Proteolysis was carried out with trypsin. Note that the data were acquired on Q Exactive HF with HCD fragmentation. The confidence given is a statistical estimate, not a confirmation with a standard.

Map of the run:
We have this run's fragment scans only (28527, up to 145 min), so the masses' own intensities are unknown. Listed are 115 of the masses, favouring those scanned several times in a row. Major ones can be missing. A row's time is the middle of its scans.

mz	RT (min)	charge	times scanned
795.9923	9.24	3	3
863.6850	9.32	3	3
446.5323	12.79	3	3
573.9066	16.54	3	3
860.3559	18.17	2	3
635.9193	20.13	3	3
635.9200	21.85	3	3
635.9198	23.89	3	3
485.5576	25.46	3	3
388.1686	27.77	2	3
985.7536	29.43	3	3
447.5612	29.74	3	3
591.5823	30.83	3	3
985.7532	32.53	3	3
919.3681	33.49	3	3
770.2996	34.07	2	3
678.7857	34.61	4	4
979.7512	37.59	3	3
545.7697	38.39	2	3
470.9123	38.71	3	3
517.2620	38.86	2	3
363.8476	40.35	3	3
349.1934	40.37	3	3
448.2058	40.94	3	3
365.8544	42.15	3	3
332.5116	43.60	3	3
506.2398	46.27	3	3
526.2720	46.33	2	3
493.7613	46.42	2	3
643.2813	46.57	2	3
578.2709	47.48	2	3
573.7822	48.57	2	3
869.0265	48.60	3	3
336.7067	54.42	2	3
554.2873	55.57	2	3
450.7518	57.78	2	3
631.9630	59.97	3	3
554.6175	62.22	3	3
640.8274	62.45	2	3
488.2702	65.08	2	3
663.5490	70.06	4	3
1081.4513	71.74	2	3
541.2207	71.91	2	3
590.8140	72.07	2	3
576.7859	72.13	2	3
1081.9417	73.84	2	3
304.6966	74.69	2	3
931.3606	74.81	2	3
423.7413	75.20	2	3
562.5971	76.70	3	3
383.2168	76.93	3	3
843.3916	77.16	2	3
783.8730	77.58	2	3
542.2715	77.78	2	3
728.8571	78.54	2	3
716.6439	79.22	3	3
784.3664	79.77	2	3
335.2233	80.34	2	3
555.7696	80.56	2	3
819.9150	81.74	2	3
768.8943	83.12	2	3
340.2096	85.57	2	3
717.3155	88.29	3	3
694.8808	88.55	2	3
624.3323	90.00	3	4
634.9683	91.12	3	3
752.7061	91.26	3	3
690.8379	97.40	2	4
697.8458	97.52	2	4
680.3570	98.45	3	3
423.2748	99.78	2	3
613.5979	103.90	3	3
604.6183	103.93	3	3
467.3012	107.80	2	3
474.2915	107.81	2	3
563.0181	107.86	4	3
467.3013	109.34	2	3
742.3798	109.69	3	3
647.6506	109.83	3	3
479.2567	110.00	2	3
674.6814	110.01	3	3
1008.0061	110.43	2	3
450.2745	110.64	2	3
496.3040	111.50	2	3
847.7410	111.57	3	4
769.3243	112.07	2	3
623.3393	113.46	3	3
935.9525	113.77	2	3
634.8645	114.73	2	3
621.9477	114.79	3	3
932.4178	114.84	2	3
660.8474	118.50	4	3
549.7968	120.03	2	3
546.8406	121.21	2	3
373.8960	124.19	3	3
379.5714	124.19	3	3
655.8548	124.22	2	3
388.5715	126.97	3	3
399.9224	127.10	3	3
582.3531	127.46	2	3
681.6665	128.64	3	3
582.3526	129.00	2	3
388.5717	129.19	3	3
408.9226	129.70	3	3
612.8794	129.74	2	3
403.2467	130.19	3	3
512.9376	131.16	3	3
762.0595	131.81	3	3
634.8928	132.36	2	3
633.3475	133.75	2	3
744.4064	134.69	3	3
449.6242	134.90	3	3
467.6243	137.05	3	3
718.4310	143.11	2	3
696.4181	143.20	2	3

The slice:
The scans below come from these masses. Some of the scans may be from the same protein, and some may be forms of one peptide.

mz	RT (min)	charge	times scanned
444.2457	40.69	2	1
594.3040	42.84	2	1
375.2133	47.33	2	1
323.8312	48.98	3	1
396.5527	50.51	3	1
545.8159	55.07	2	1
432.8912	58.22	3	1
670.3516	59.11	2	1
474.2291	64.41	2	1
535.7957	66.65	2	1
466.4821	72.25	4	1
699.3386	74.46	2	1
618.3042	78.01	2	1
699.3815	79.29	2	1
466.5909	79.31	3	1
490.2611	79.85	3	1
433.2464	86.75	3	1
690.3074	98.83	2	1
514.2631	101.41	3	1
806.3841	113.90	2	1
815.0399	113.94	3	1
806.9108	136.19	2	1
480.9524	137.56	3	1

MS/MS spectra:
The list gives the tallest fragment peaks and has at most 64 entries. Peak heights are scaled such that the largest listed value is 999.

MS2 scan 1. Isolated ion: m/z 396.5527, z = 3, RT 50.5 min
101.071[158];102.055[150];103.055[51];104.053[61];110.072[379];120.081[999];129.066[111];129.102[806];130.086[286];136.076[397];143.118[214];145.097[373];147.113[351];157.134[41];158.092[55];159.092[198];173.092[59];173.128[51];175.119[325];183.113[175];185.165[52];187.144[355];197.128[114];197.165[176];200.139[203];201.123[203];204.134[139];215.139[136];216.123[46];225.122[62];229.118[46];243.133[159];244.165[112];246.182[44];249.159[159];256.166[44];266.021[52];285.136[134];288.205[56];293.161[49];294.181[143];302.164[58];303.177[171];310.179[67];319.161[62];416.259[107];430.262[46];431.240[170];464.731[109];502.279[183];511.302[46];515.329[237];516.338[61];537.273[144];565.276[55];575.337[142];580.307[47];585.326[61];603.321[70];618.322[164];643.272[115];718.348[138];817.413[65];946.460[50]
Putative peptide: KIEVDTAHFK, 99%
Annotation: [(102.055, "imm E"), (110.072, "imm H"), (120.081, "imm F"), (129.102, "y1-H2O"), (130.086, "y1-NH3"), (147.113, "y1"), (216.123, "y3²⁺"), (243.133, "y4-NH3²⁺"), (293.161, "b5²⁺"), (294.181, "y2"), (302.164, "y5²⁺"), (431.240, "y3"), (464.731, "y8-H2O²⁺"), (502.279, "y4"), (585.326, "b5"), (603.321, "y5"), (718.348, "y6"), (817.413, "y7"), (946.460, "y8")]

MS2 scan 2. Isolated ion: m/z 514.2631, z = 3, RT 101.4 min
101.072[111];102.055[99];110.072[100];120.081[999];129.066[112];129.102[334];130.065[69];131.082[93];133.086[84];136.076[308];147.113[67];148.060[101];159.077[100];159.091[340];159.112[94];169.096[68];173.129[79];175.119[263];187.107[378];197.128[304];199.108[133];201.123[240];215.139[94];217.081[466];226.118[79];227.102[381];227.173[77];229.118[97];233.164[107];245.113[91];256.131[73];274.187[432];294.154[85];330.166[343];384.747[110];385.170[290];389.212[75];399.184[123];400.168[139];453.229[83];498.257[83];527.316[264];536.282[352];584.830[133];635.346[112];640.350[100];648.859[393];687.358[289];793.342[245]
Putative peptide: HGVPTDADLVFDVR, 99%
Annotation: [(110.072, "imm H"), (120.081, "imm F"), (175.119, "y1"), (274.187, "y2"), (294.154, "b3"), (385.170, "internal PTDA"), (389.212, "y3"), (536.282, "y4"), (635.346, "y5"), (793.342, "b8")]

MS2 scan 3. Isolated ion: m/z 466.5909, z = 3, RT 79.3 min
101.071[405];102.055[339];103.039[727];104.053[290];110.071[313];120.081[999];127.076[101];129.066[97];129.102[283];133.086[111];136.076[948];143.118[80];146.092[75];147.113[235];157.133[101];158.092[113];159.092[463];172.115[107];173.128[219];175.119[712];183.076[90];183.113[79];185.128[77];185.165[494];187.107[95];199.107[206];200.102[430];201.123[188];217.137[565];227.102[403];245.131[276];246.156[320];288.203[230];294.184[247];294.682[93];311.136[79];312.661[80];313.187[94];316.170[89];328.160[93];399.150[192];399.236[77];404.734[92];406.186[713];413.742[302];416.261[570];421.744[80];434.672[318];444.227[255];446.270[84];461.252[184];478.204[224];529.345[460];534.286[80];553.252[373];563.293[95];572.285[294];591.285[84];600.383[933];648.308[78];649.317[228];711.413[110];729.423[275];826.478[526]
Putative peptide: MLAQQPEAIQLR, 99%
Annotation: [(101.071, "imm Q"), (102.055, "imm E"), (104.053, "imm M"), (158.092, "y1-NH3"), (175.119, "y1"), (217.137, "a2"), (245.131, "b2"), (288.203, "y2"), (313.187, "internal LAQ"), (316.170, "b3"), (328.160, "internal AQQ"), (399.236, "y3-NH3"), (404.734, "y7-H2O²⁺"), (413.742, "y7²⁺"), (416.261, "y3"), (444.227, "b4"), (529.345, "y4"), (572.285, "b5"), (600.383, "y5"), (711.413, "y6-H2O"), (729.423, "y6"), (826.478, "y7")]

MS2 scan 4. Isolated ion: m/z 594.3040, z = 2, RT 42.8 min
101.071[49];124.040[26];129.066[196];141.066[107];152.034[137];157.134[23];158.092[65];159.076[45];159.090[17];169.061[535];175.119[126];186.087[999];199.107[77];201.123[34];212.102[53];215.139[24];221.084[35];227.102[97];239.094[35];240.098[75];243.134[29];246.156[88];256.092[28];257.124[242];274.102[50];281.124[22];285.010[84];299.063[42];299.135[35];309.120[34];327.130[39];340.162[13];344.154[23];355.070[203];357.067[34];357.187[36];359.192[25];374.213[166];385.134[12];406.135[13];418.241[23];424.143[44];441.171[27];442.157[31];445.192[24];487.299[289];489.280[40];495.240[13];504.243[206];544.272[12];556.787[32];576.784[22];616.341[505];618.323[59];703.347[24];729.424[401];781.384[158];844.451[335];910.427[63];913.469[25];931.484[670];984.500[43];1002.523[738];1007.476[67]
Putative peptide: GQASDIEIQAR, 99%
Annotation: [(101.071, "imm Q"), (141.066, "internal AS-H2O"), (158.092, "a2"), (159.076, "internal AS"), (169.061, "b2-NH3"), (175.119, "y1"), (186.087, "b2"), (215.139, "internal IE-CO"), (240.098, "b3-NH3"), (243.134, "internal IE"), (246.156, "y2"), (256.092, "internal ASD-H2O"), (257.124, "b3"), (274.102, "internal ASD"), (327.130, "b4-NH3"), (344.154, "b4"), (357.187, "y3-NH3"), (374.213, "y3"), (441.171, "b5-H2O"), (442.157, "b5-NH3"), (445.192, "internal SDIE"), (487.299, "y4"), (556.787, "y10-H2O²⁺"), (616.341, "y5"), (729.424, "y6"), (844.451, "y7"), (913.469, "y8-H2O"), (931.484, "y8"), (1002.523, "y9")]

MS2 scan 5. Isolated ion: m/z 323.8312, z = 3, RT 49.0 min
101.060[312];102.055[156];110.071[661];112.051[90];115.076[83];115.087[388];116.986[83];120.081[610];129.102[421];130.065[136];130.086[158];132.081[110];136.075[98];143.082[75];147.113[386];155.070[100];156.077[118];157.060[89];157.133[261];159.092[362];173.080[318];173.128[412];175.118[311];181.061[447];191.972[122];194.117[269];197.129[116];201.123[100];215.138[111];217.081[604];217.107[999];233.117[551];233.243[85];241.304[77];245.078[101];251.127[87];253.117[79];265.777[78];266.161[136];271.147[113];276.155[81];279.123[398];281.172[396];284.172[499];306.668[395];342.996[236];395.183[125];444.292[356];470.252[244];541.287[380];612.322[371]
Putative peptide: DELAAWHK, 99%
Annotation: [(102.055, "imm E"), (110.071, "imm H"), (129.102, "y1-H2O"), (130.086, "y1-NH3"), (147.113, "y1"), (159.092, "imm W"), (217.081, "a2"), (245.078, "b2"), (266.161, "y2-H2O"), (271.147, "y4²⁺"), (284.172, "y2"), (306.668, "y5²⁺"), (395.183, "internal AWH"), (470.252, "y3"), (541.287, "y4"), (612.322, "y5")]

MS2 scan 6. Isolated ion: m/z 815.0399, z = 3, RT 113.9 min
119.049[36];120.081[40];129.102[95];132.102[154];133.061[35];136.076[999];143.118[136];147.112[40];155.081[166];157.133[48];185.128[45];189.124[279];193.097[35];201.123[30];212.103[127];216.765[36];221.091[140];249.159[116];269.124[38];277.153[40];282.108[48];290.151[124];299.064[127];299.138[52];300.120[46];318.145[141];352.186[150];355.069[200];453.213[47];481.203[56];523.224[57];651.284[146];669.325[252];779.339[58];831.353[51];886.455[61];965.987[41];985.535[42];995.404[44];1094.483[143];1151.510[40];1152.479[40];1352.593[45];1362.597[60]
Putative peptide: GHDNVQGATDVGPNPDSLPGYYGL, 99%
Annotation: [(132.102, "y1"), (136.076, "imm Y"), (155.081, "internal GP"), (189.124, "y2"), (193.097, "internal GY-CO"), (201.123, "internal SL"), (212.103, "internal PN"), (221.091, "internal GY"), (269.124, "internal GPN"), (282.108, "internal PDS-H2O"), (300.120, "internal PDS"), (318.145, "internal PGY"), (352.186, "y3"), (481.203, "internal PGYY"), (523.224, "b5"), (651.284, "b6"), (669.325, "y6"), (779.339, "b8"), (831.353, "b17²⁺"), (995.404, "b10"), (1094.483, "b11"), (1151.510, "b12"), (1362.597, "b14")]

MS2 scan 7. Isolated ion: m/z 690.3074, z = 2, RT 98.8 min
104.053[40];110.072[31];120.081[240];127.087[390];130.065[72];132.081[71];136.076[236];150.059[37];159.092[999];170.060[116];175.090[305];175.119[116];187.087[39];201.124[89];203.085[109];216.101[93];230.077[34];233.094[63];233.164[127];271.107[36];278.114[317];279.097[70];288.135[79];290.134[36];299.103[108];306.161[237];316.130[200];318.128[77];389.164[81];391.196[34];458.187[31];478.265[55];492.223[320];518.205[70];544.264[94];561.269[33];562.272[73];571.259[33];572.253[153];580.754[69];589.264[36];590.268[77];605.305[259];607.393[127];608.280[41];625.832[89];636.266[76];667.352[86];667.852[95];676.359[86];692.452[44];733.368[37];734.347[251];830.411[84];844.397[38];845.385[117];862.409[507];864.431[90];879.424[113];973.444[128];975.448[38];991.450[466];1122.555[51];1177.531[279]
Putative peptide: AMWEQELGEMR, 99%
Annotation: [(104.053, "imm M"), (159.092, "imm W"), (175.090, "a2"), (175.119, "y1"), (203.085, "b2"), (288.135, "internal WE-CO"), (290.134, "internal MW-CO"), (306.161, "y2"), (316.130, "internal WE"), (318.128, "internal MW"), (389.164, "b3"), (492.223, "y4"), (518.205, "b4"), (580.754, "y9-NH3²⁺"), (589.264, "y9²⁺"), (605.305, "y5"), (734.347, "y6"), (844.397, "y7-H2O"), (845.385, "y7-NH3"), (862.409, "y7"), (973.444, "y8-H2O"), (991.450, "y8"), (1177.531, "y9")]

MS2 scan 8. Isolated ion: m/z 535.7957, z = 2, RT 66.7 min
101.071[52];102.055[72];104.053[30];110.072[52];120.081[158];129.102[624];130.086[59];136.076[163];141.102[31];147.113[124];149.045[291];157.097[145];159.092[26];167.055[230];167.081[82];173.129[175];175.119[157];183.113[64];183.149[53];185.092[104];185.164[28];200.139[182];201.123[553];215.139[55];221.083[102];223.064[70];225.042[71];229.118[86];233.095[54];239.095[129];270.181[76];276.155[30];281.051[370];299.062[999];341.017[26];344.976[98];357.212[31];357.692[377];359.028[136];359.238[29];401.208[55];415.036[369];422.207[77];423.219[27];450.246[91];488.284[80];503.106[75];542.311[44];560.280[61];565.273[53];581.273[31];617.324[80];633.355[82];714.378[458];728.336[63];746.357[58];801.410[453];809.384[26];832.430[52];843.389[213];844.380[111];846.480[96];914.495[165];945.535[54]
Putative peptide: GVISPEEAIR, 99%
Annotation: [(102.055, "imm E"), (129.102, "a2"), (157.097, "b2"), (175.119, "y1"), (270.181, "b3"), (357.212, "b4"), (357.692, "y6²⁺"), (359.238, "y3"), (401.208, "y7²⁺"), (488.284, "y4"), (617.324, "y5"), (714.378, "y6"), (801.410, "y7"), (914.495, "y8")]

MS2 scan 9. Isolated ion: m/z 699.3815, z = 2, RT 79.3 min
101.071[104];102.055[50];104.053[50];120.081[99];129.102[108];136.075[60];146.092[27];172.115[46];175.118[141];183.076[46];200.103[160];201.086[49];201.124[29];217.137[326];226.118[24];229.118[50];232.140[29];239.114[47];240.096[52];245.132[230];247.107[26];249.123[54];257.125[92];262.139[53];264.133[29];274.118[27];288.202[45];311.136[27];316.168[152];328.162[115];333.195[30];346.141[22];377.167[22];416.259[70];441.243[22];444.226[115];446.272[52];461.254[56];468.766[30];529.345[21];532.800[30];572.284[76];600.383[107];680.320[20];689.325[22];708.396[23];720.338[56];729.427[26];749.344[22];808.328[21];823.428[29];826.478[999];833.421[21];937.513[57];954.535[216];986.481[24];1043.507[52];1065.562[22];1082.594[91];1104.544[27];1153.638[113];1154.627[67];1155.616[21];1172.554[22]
Same neutral mass as scan 3, at another charge and at about the same time. Recurring here: that scan's b5, y1, y2, y3, y4, y5, y6 and y7.
Putative peptide: MLAQQPEAIQLR, 99%
Annotation: [(101.071, "imm Q"), (102.055, "imm E"), (104.053, "imm M"), (175.118, "y1"), (183.076, "internal EA-H2O"), (200.103, "internal AQ"), (201.086, "internal EA"), (217.137, "a2"), (226.118, "internal QP"), (245.132, "b2"), (257.125, "internal QQ"), (288.202, "y2"), (316.168, "b3"), (328.162, "internal AQQ"), (416.259, "y3"), (441.243, "internal LAQQ"), (444.226, "b4"), (468.766, "y8-H2O²⁺"), (529.345, "y4"), (532.800, "y9-H2O²⁺"), (572.284, "b5"), (600.383, "y5"), (729.427, "y6"), (826.478, "y7"), (937.513, "y8-NH3"), (954.535, "y8"), (1065.562, "y9-NH3"), (1082.594, "y9"), (1153.638, "y10")]

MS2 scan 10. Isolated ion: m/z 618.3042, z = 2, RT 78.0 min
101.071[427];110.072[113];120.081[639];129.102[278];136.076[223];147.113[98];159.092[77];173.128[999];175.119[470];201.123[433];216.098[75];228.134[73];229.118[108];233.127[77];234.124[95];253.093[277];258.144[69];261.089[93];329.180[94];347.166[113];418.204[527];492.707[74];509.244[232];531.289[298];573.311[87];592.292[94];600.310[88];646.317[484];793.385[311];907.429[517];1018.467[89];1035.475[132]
Putative peptide: SLQNFDIAGDR, 99%
Annotation: [(101.071, "imm Q"), (120.081, "imm F"), (173.128, "a2"), (175.119, "y1"), (201.123, "b2"), (229.118, "internal DI"), (329.180, "b3"), (347.166, "y3"), (418.204, "y4"), (509.244, "y9-H2O²⁺"), (531.289, "y5"), (646.317, "y6"), (793.385, "y7"), (907.429, "y8"), (1018.467, "y9-NH3"), (1035.475, "y9")]

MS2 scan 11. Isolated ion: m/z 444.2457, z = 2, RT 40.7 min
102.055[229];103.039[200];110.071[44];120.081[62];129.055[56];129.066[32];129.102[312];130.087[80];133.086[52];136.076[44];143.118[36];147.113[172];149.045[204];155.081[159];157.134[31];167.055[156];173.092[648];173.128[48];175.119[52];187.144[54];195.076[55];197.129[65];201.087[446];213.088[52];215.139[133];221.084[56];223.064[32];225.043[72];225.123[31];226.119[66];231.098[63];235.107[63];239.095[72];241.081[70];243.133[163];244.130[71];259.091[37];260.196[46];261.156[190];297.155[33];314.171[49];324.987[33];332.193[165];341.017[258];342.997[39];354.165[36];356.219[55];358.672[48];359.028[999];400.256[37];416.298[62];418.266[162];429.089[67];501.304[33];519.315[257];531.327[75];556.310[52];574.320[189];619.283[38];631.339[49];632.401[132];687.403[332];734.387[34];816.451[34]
Putative peptide: AELELANK, 99%
Annotation: [(102.055, "imm E"), (129.102, "y1-H2O"), (130.087, "y1-NH3"), (147.113, "y1"), (173.092, "a2"), (201.087, "b2"), (244.130, "y2-NH3"), (261.156, "y2"), (314.171, "b3"), (332.193, "y3"), (356.219, "internal LEL"), (556.310, "y5-H2O"), (574.320, "y5"), (687.403, "y6"), (816.451, "y7")]

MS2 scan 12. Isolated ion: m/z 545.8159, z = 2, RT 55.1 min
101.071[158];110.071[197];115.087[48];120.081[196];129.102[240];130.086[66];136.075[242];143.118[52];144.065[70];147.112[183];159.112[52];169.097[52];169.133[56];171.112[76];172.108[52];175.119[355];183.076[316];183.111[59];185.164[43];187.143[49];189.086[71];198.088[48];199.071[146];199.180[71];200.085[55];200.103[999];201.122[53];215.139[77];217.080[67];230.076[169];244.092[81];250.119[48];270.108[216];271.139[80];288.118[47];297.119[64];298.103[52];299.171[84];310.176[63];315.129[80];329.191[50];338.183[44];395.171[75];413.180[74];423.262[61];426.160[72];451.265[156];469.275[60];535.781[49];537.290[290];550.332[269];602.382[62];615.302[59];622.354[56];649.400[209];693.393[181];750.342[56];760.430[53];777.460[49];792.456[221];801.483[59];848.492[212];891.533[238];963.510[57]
Putative peptide: AQVVAAQIYK, 99%
Annotation: [(101.071, "imm Q"), (129.102, "y1-H2O"), (130.086, "y1-NH3"), (136.075, "imm Y"), (147.112, "y1"), (172.108, "a2"), (183.076, "b2-NH3"), (200.103, "b2"), (271.139, "internal AAQ"), (299.171, "b3"), (310.176, "y2"), (423.262, "y3"), (451.265, "b5-H2O"), (469.275, "b5"), (622.354, "y5"), (693.393, "y6"), (792.456, "y7"), (891.533, "y8")]

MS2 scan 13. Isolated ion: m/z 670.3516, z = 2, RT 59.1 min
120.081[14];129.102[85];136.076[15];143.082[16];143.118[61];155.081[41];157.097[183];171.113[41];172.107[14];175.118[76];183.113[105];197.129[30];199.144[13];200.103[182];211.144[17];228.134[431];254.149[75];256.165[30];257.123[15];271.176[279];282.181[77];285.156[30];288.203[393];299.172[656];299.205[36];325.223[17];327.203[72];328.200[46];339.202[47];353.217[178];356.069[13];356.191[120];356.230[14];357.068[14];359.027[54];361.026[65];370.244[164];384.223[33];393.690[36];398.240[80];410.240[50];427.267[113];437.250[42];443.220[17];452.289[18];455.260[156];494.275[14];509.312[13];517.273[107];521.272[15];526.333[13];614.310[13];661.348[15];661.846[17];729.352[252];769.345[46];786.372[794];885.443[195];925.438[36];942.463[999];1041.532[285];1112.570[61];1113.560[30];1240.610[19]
Putative peptide: VGAAVGVGPDNDLR, 99%
Annotation: [(129.102, "a2"), (143.082, "internal AA"), (143.118, "internal AV-CO"), (155.081, "internal GP"), (157.097, "b2"), (171.113, "internal AV"), (175.118, "y1"), (200.103, "internal GAA"), (228.134, "b3"), (254.149, "internal VGP"), (256.165, "internal VGV"), (271.176, "y2-NH3"), (288.203, "y2"), (299.172, "b4"), (327.203, "internal AVGV"), (370.244, "a5"), (393.690, "y7²⁺"), (398.240, "b5"), (427.267, "a6"), (437.250, "b6-H2O"), (443.220, "y8²⁺"), (455.260, "b6"), (517.273, "y4"), (521.272, "y10²⁺"), (661.348, "precursor-H2O²⁺"), (661.846, "precursor-H2O²⁺ isotope"), (729.352, "y6"), (769.345, "y7-NH3"), (786.372, "y7"), (885.443, "y8"), (925.438, "y9-NH3"), (942.463, "y9"), (1041.532, "y10"), (1112.570, "y11")]

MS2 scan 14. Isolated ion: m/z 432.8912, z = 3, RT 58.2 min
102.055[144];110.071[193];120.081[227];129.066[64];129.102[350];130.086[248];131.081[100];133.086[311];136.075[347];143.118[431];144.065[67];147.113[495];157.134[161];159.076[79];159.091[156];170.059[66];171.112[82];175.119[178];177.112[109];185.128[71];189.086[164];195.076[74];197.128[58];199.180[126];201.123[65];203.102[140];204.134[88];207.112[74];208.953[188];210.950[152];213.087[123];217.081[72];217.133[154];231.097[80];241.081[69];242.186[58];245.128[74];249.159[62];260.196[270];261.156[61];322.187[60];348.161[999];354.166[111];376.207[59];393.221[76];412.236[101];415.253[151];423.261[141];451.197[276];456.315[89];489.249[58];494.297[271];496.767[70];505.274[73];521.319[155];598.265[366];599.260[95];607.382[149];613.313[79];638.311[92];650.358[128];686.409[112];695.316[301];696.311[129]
Putative peptide: ASEWHTEPVIK, 99%
Annotation: [(102.055, "imm E"), (110.071, "imm H"), (129.102, "y1-H2O"), (130.086, "y1-NH3"), (131.081, "a2"), (147.113, "y1"), (159.076, "b2"), (159.091, "imm W"), (242.186, "y2-H2O"), (260.196, "y2"), (412.236, "y7²⁺"), (456.315, "y4"), (496.767, "y8-NH3²⁺"), (505.274, "y8²⁺"), (613.313, "y10²⁺"), (686.409, "y6")]

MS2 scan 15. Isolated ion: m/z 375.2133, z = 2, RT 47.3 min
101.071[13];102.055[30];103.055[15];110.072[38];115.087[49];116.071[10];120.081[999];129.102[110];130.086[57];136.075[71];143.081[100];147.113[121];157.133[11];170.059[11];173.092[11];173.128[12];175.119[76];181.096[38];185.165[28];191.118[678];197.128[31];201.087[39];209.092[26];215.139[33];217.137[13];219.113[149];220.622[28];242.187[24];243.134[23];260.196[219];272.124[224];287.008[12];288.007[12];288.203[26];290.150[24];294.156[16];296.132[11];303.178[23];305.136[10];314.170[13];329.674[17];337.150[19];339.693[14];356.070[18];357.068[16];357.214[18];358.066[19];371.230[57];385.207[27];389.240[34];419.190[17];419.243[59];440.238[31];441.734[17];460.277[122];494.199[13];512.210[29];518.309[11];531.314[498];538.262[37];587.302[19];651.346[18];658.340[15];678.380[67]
Putative peptide: AFAAELK, 99%
Annotation: [(102.055, "imm E"), (115.087, "internal AA-CO"), (120.081, "imm F"), (129.102, "y1-H2O"), (130.086, "y1-NH3"), (143.081, "internal AA"), (147.113, "y1"), (173.092, "internal AE-CO"), (191.118, "a2"), (201.087, "internal AE"), (215.139, "internal EL-CO"), (219.113, "b2"), (242.187, "y2-H2O"), (243.134, "internal EL"), (260.196, "y2"), (272.124, "internal AAE"), (290.150, "b3"), (314.170, "internal AEL"), (339.693, "y6²⁺"), (371.230, "y3-H2O"), (385.207, "internal AAEL"), (389.240, "y3"), (419.190, "internal FAAE"), (460.277, "y4"), (531.314, "y5"), (678.380, "y6")]

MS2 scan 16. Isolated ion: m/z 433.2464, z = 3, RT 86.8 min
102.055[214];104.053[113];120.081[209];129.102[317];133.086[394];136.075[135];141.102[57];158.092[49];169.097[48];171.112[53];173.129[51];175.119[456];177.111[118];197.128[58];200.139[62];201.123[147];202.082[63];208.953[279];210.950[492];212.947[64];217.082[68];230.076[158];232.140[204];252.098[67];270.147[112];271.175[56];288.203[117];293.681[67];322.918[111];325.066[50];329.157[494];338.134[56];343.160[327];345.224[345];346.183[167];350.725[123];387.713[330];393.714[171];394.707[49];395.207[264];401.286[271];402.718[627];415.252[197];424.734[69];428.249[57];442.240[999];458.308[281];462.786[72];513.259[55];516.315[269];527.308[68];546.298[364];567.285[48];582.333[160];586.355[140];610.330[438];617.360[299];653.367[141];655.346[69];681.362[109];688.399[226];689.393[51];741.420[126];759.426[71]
Putative peptide: RGDLPAATDILR, 99%
Annotation: [(158.092, "y1-NH3"), (175.119, "y1"), (270.147, "b5²⁺"), (271.175, "y2-NH3"), (288.203, "y2"), (329.157, "b3"), (401.286, "y3"), (442.240, "b4"), (516.315, "y4"), (582.333, "a6"), (610.330, "b6"), (617.360, "y5"), (653.367, "a7"), (681.362, "b7"), (688.399, "y6"), (741.420, "y7-H2O"), (759.426, "y7")]

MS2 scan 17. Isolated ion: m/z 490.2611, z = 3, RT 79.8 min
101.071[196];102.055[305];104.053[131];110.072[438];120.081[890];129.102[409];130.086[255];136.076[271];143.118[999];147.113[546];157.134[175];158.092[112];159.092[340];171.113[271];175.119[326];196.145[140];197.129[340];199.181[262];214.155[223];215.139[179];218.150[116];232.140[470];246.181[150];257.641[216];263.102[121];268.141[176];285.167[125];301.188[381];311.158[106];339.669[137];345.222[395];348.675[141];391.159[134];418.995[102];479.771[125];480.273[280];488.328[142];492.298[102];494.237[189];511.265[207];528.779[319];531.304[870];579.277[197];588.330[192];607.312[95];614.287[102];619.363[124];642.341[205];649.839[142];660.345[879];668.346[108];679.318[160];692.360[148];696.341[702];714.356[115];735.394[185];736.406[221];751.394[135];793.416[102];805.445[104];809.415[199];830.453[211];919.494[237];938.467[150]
Putative peptide: AVIEHNLLYDGPK, 90%
Annotation: [(102.055, "imm E"), (110.072, "imm H"), (129.102, "y1-H2O"), (130.086, "y1-NH3"), (136.076, "imm Y"), (143.118, "a2"), (147.113, "y1"), (171.113, "b2"), (301.188, "y3"), (494.237, "internal IEHN"), (528.779, "y9²⁺"), (579.277, "y5"), (649.839, "y11²⁺"), (692.360, "y6"), (805.445, "y7"), (919.494, "y8")]

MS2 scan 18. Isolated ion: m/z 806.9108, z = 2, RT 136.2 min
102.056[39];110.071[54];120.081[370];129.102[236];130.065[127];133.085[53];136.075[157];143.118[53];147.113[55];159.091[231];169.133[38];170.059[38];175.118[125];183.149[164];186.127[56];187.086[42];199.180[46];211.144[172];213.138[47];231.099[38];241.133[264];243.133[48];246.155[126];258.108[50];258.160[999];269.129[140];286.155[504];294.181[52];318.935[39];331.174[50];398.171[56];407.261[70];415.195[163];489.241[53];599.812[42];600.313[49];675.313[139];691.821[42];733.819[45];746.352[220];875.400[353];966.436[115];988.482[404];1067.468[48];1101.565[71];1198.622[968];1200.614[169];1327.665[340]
Putative peptide: WVEPIIEAWNQ(deam)AR, 50%; else WVEPIIEAWN(deam)QAR, 50%
Too few site-determining ions to place the modification firmly.
Annotation, assuming the first: [(102.056, "imm E"), (159.091, "imm W"), (175.118, "y1"), (183.149, "internal PI-CO"), (211.144, "internal PI"), (243.133, "internal IE"), (246.155, "y2"), (258.160, "a2"), (286.155, "b2"), (415.195, "b3"), (489.241, "y4"), (599.812, "y10²⁺"), (600.313, "y10²⁺ isotope"), (675.313, "y5"), (746.352, "y6"), (875.400, "y7"), (988.482, "y8"), (1101.565, "y9"), (1198.622, "y10"), (1327.665, "y11")]

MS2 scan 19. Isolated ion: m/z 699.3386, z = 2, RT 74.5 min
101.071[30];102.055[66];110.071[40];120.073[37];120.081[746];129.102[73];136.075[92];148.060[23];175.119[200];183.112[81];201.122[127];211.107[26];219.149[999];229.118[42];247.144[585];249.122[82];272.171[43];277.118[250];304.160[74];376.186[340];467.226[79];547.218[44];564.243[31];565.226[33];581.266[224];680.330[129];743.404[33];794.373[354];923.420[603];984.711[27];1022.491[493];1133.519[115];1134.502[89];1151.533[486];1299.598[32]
Putative peptide: VFEVENVNYER, 99%
Annotation: [(102.055, "imm E"), (120.081, "imm F"), (136.075, "imm Y"), (175.119, "y1"), (201.122, "internal EV-CO"), (211.107, "internal EV-H2O"), (219.149, "a2"), (229.118, "internal EV"), (247.144, "b2"), (249.122, "internal FE-CO"), (277.118, "internal FE"), (304.160, "y2"), (376.186, "b3"), (467.226, "y3"), (564.243, "y4-NH3"), (581.266, "y4"), (680.330, "y5"), (794.373, "y6"), (923.420, "y7"), (1022.491, "y8"), (1133.519, "y9-H2O"), (1134.502, "y9-NH3"), (1151.533, "y9")]

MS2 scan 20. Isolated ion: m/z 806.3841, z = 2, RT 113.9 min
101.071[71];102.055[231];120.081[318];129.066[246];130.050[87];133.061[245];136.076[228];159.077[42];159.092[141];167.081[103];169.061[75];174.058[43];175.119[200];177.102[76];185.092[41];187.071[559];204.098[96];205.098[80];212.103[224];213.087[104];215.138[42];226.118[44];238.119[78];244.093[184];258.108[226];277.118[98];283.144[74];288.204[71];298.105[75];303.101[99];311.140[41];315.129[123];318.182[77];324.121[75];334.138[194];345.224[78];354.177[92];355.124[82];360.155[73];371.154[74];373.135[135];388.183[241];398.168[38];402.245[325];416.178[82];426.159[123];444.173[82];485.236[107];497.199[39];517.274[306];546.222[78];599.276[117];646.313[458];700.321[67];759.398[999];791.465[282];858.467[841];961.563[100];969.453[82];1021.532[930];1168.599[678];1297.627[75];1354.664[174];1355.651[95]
Putative peptide: AGEGEFYVLEDNLR, 99%
Annotation: [(101.071, "a2"), (102.055, "imm E"), (120.081, "imm F"), (129.066, "b2"), (136.076, "imm Y"), (159.077, "internal GE-CO"), (169.061, "internal GE-H2O"), (175.119, "y1"), (187.071, "internal GE"), (244.093, "internal GEG"), (258.108, "b3"), (277.118, "internal EF"), (283.144, "internal FY-CO"), (288.204, "y2"), (311.140, "internal FY"), (315.129, "b4"), (334.138, "internal GEF"), (373.135, "internal GEGE"), (402.245, "y3"), (416.178, "a5"), (426.159, "b5-H2O"), (444.173, "b5"), (497.199, "internal GEFY"), (517.274, "y4"), (646.313, "y5"), (759.398, "y6"), (858.467, "y7"), (1021.532, "y8"), (1168.599, "y9"), (1354.664, "y11")]

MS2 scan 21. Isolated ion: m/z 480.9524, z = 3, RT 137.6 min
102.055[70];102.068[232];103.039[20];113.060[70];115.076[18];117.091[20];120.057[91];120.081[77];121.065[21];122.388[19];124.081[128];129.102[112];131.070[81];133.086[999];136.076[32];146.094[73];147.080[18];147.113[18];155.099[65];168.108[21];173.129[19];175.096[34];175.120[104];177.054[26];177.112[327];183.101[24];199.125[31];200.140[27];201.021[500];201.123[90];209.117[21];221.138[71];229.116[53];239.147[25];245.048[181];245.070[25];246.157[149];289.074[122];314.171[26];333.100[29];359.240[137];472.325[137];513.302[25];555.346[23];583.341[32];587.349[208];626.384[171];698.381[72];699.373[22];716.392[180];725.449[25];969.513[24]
Putative peptide: AKLEALVEDLIAR, 99%
Annotation: [(102.055, "imm E"), (175.120, "y1"), (200.140, "b2"), (246.157, "y2"), (314.171, "internal LEA"), (359.240, "y3"), (472.325, "y4"), (513.302, "b5"), (587.349, "y5"), (626.384, "b6"), (698.381, "y6-H2O"), (699.373, "y6-NH3"), (716.392, "y6"), (725.449, "b7"), (969.513, "b9")]

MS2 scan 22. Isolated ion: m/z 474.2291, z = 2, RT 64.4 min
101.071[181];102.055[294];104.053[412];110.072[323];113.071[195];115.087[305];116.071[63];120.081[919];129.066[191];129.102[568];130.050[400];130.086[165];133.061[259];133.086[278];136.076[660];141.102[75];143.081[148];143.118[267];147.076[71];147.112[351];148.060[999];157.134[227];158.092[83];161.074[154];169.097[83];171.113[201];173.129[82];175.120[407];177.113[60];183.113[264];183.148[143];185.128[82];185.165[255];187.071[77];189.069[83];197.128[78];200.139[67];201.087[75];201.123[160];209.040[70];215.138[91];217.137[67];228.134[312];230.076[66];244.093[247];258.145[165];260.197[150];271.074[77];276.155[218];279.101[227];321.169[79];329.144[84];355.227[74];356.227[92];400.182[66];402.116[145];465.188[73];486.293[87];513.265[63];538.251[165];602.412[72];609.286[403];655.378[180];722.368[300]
Putative peptide: AAGAEIVGME, 99%
Annotation: [(102.055, "imm E"), (104.053, "imm M"), (115.087, "a2"), (130.050, "y1-H2O"), (143.081, "b2"), (148.060, "y1"), (279.101, "y2"), (400.182, "b5"), (513.265, "b6")]

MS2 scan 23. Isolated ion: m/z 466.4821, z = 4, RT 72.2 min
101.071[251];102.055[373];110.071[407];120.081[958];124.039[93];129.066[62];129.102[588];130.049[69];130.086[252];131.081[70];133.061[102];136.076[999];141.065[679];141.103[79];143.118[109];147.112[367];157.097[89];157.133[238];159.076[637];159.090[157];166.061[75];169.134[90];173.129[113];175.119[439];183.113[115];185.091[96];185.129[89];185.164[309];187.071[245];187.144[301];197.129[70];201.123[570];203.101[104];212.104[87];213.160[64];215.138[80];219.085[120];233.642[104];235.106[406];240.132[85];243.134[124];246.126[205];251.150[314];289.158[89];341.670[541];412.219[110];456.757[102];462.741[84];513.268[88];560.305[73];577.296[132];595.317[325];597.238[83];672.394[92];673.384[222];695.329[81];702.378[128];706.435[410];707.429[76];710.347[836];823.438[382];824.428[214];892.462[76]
Putative peptide: GELHC(cam)IGATTLDEYRK, 99%
Annotation: [(102.055, "imm E"), (110.071, "imm H"), (129.102, "y1-H2O"), (130.086, "y1-NH3"), (136.076, "imm Y"), (147.112, "y1"), (159.076, "a2"), (187.071, "b2"), (233.642, "y3²⁺"), (289.158, "y4-H2O²⁺"), (412.219, "y6²⁺"), (462.741, "y7²⁺"), (513.268, "y8²⁺"), (577.296, "b11²⁺"), (595.317, "y4"), (597.238, "b5"), (710.347, "y5"), (823.438, "y6")]

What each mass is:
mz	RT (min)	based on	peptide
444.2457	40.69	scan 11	AELELANK
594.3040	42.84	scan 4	GQASDIEIQAR
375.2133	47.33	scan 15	AFAAELK
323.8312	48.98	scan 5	DELAAWHK
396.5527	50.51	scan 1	KIEVDTAHFK
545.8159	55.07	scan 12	AQVVAAQIYK
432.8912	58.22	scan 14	ASEWHTEPVIK
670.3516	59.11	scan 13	VGAAVGVGPDNDLR
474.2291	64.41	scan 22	AAGAEIVGME
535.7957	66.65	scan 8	GVISPEEAIR
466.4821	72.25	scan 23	GELHC(cam)IGATTLDEYRK
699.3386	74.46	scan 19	VFEVENVNYER
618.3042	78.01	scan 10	SLQNFDIAGDR
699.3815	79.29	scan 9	MLAQQPEAIQLR
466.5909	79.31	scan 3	MLAQQPEAIQLR
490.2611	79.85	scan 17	AVIEHNLLYDGPK
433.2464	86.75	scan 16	RGDLPAATDILR
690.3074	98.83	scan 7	AMWEQELGEMR
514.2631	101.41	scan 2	HGVPTDADLVFDVR
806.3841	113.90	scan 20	AGEGEFYVLEDNLR
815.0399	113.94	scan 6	GHDNVQGATDVGPNPDSLPGYYGL
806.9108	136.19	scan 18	WVEPIIEAWNQ(deam)AR (site uncertain)
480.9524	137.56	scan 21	AKLEALVEDLIAR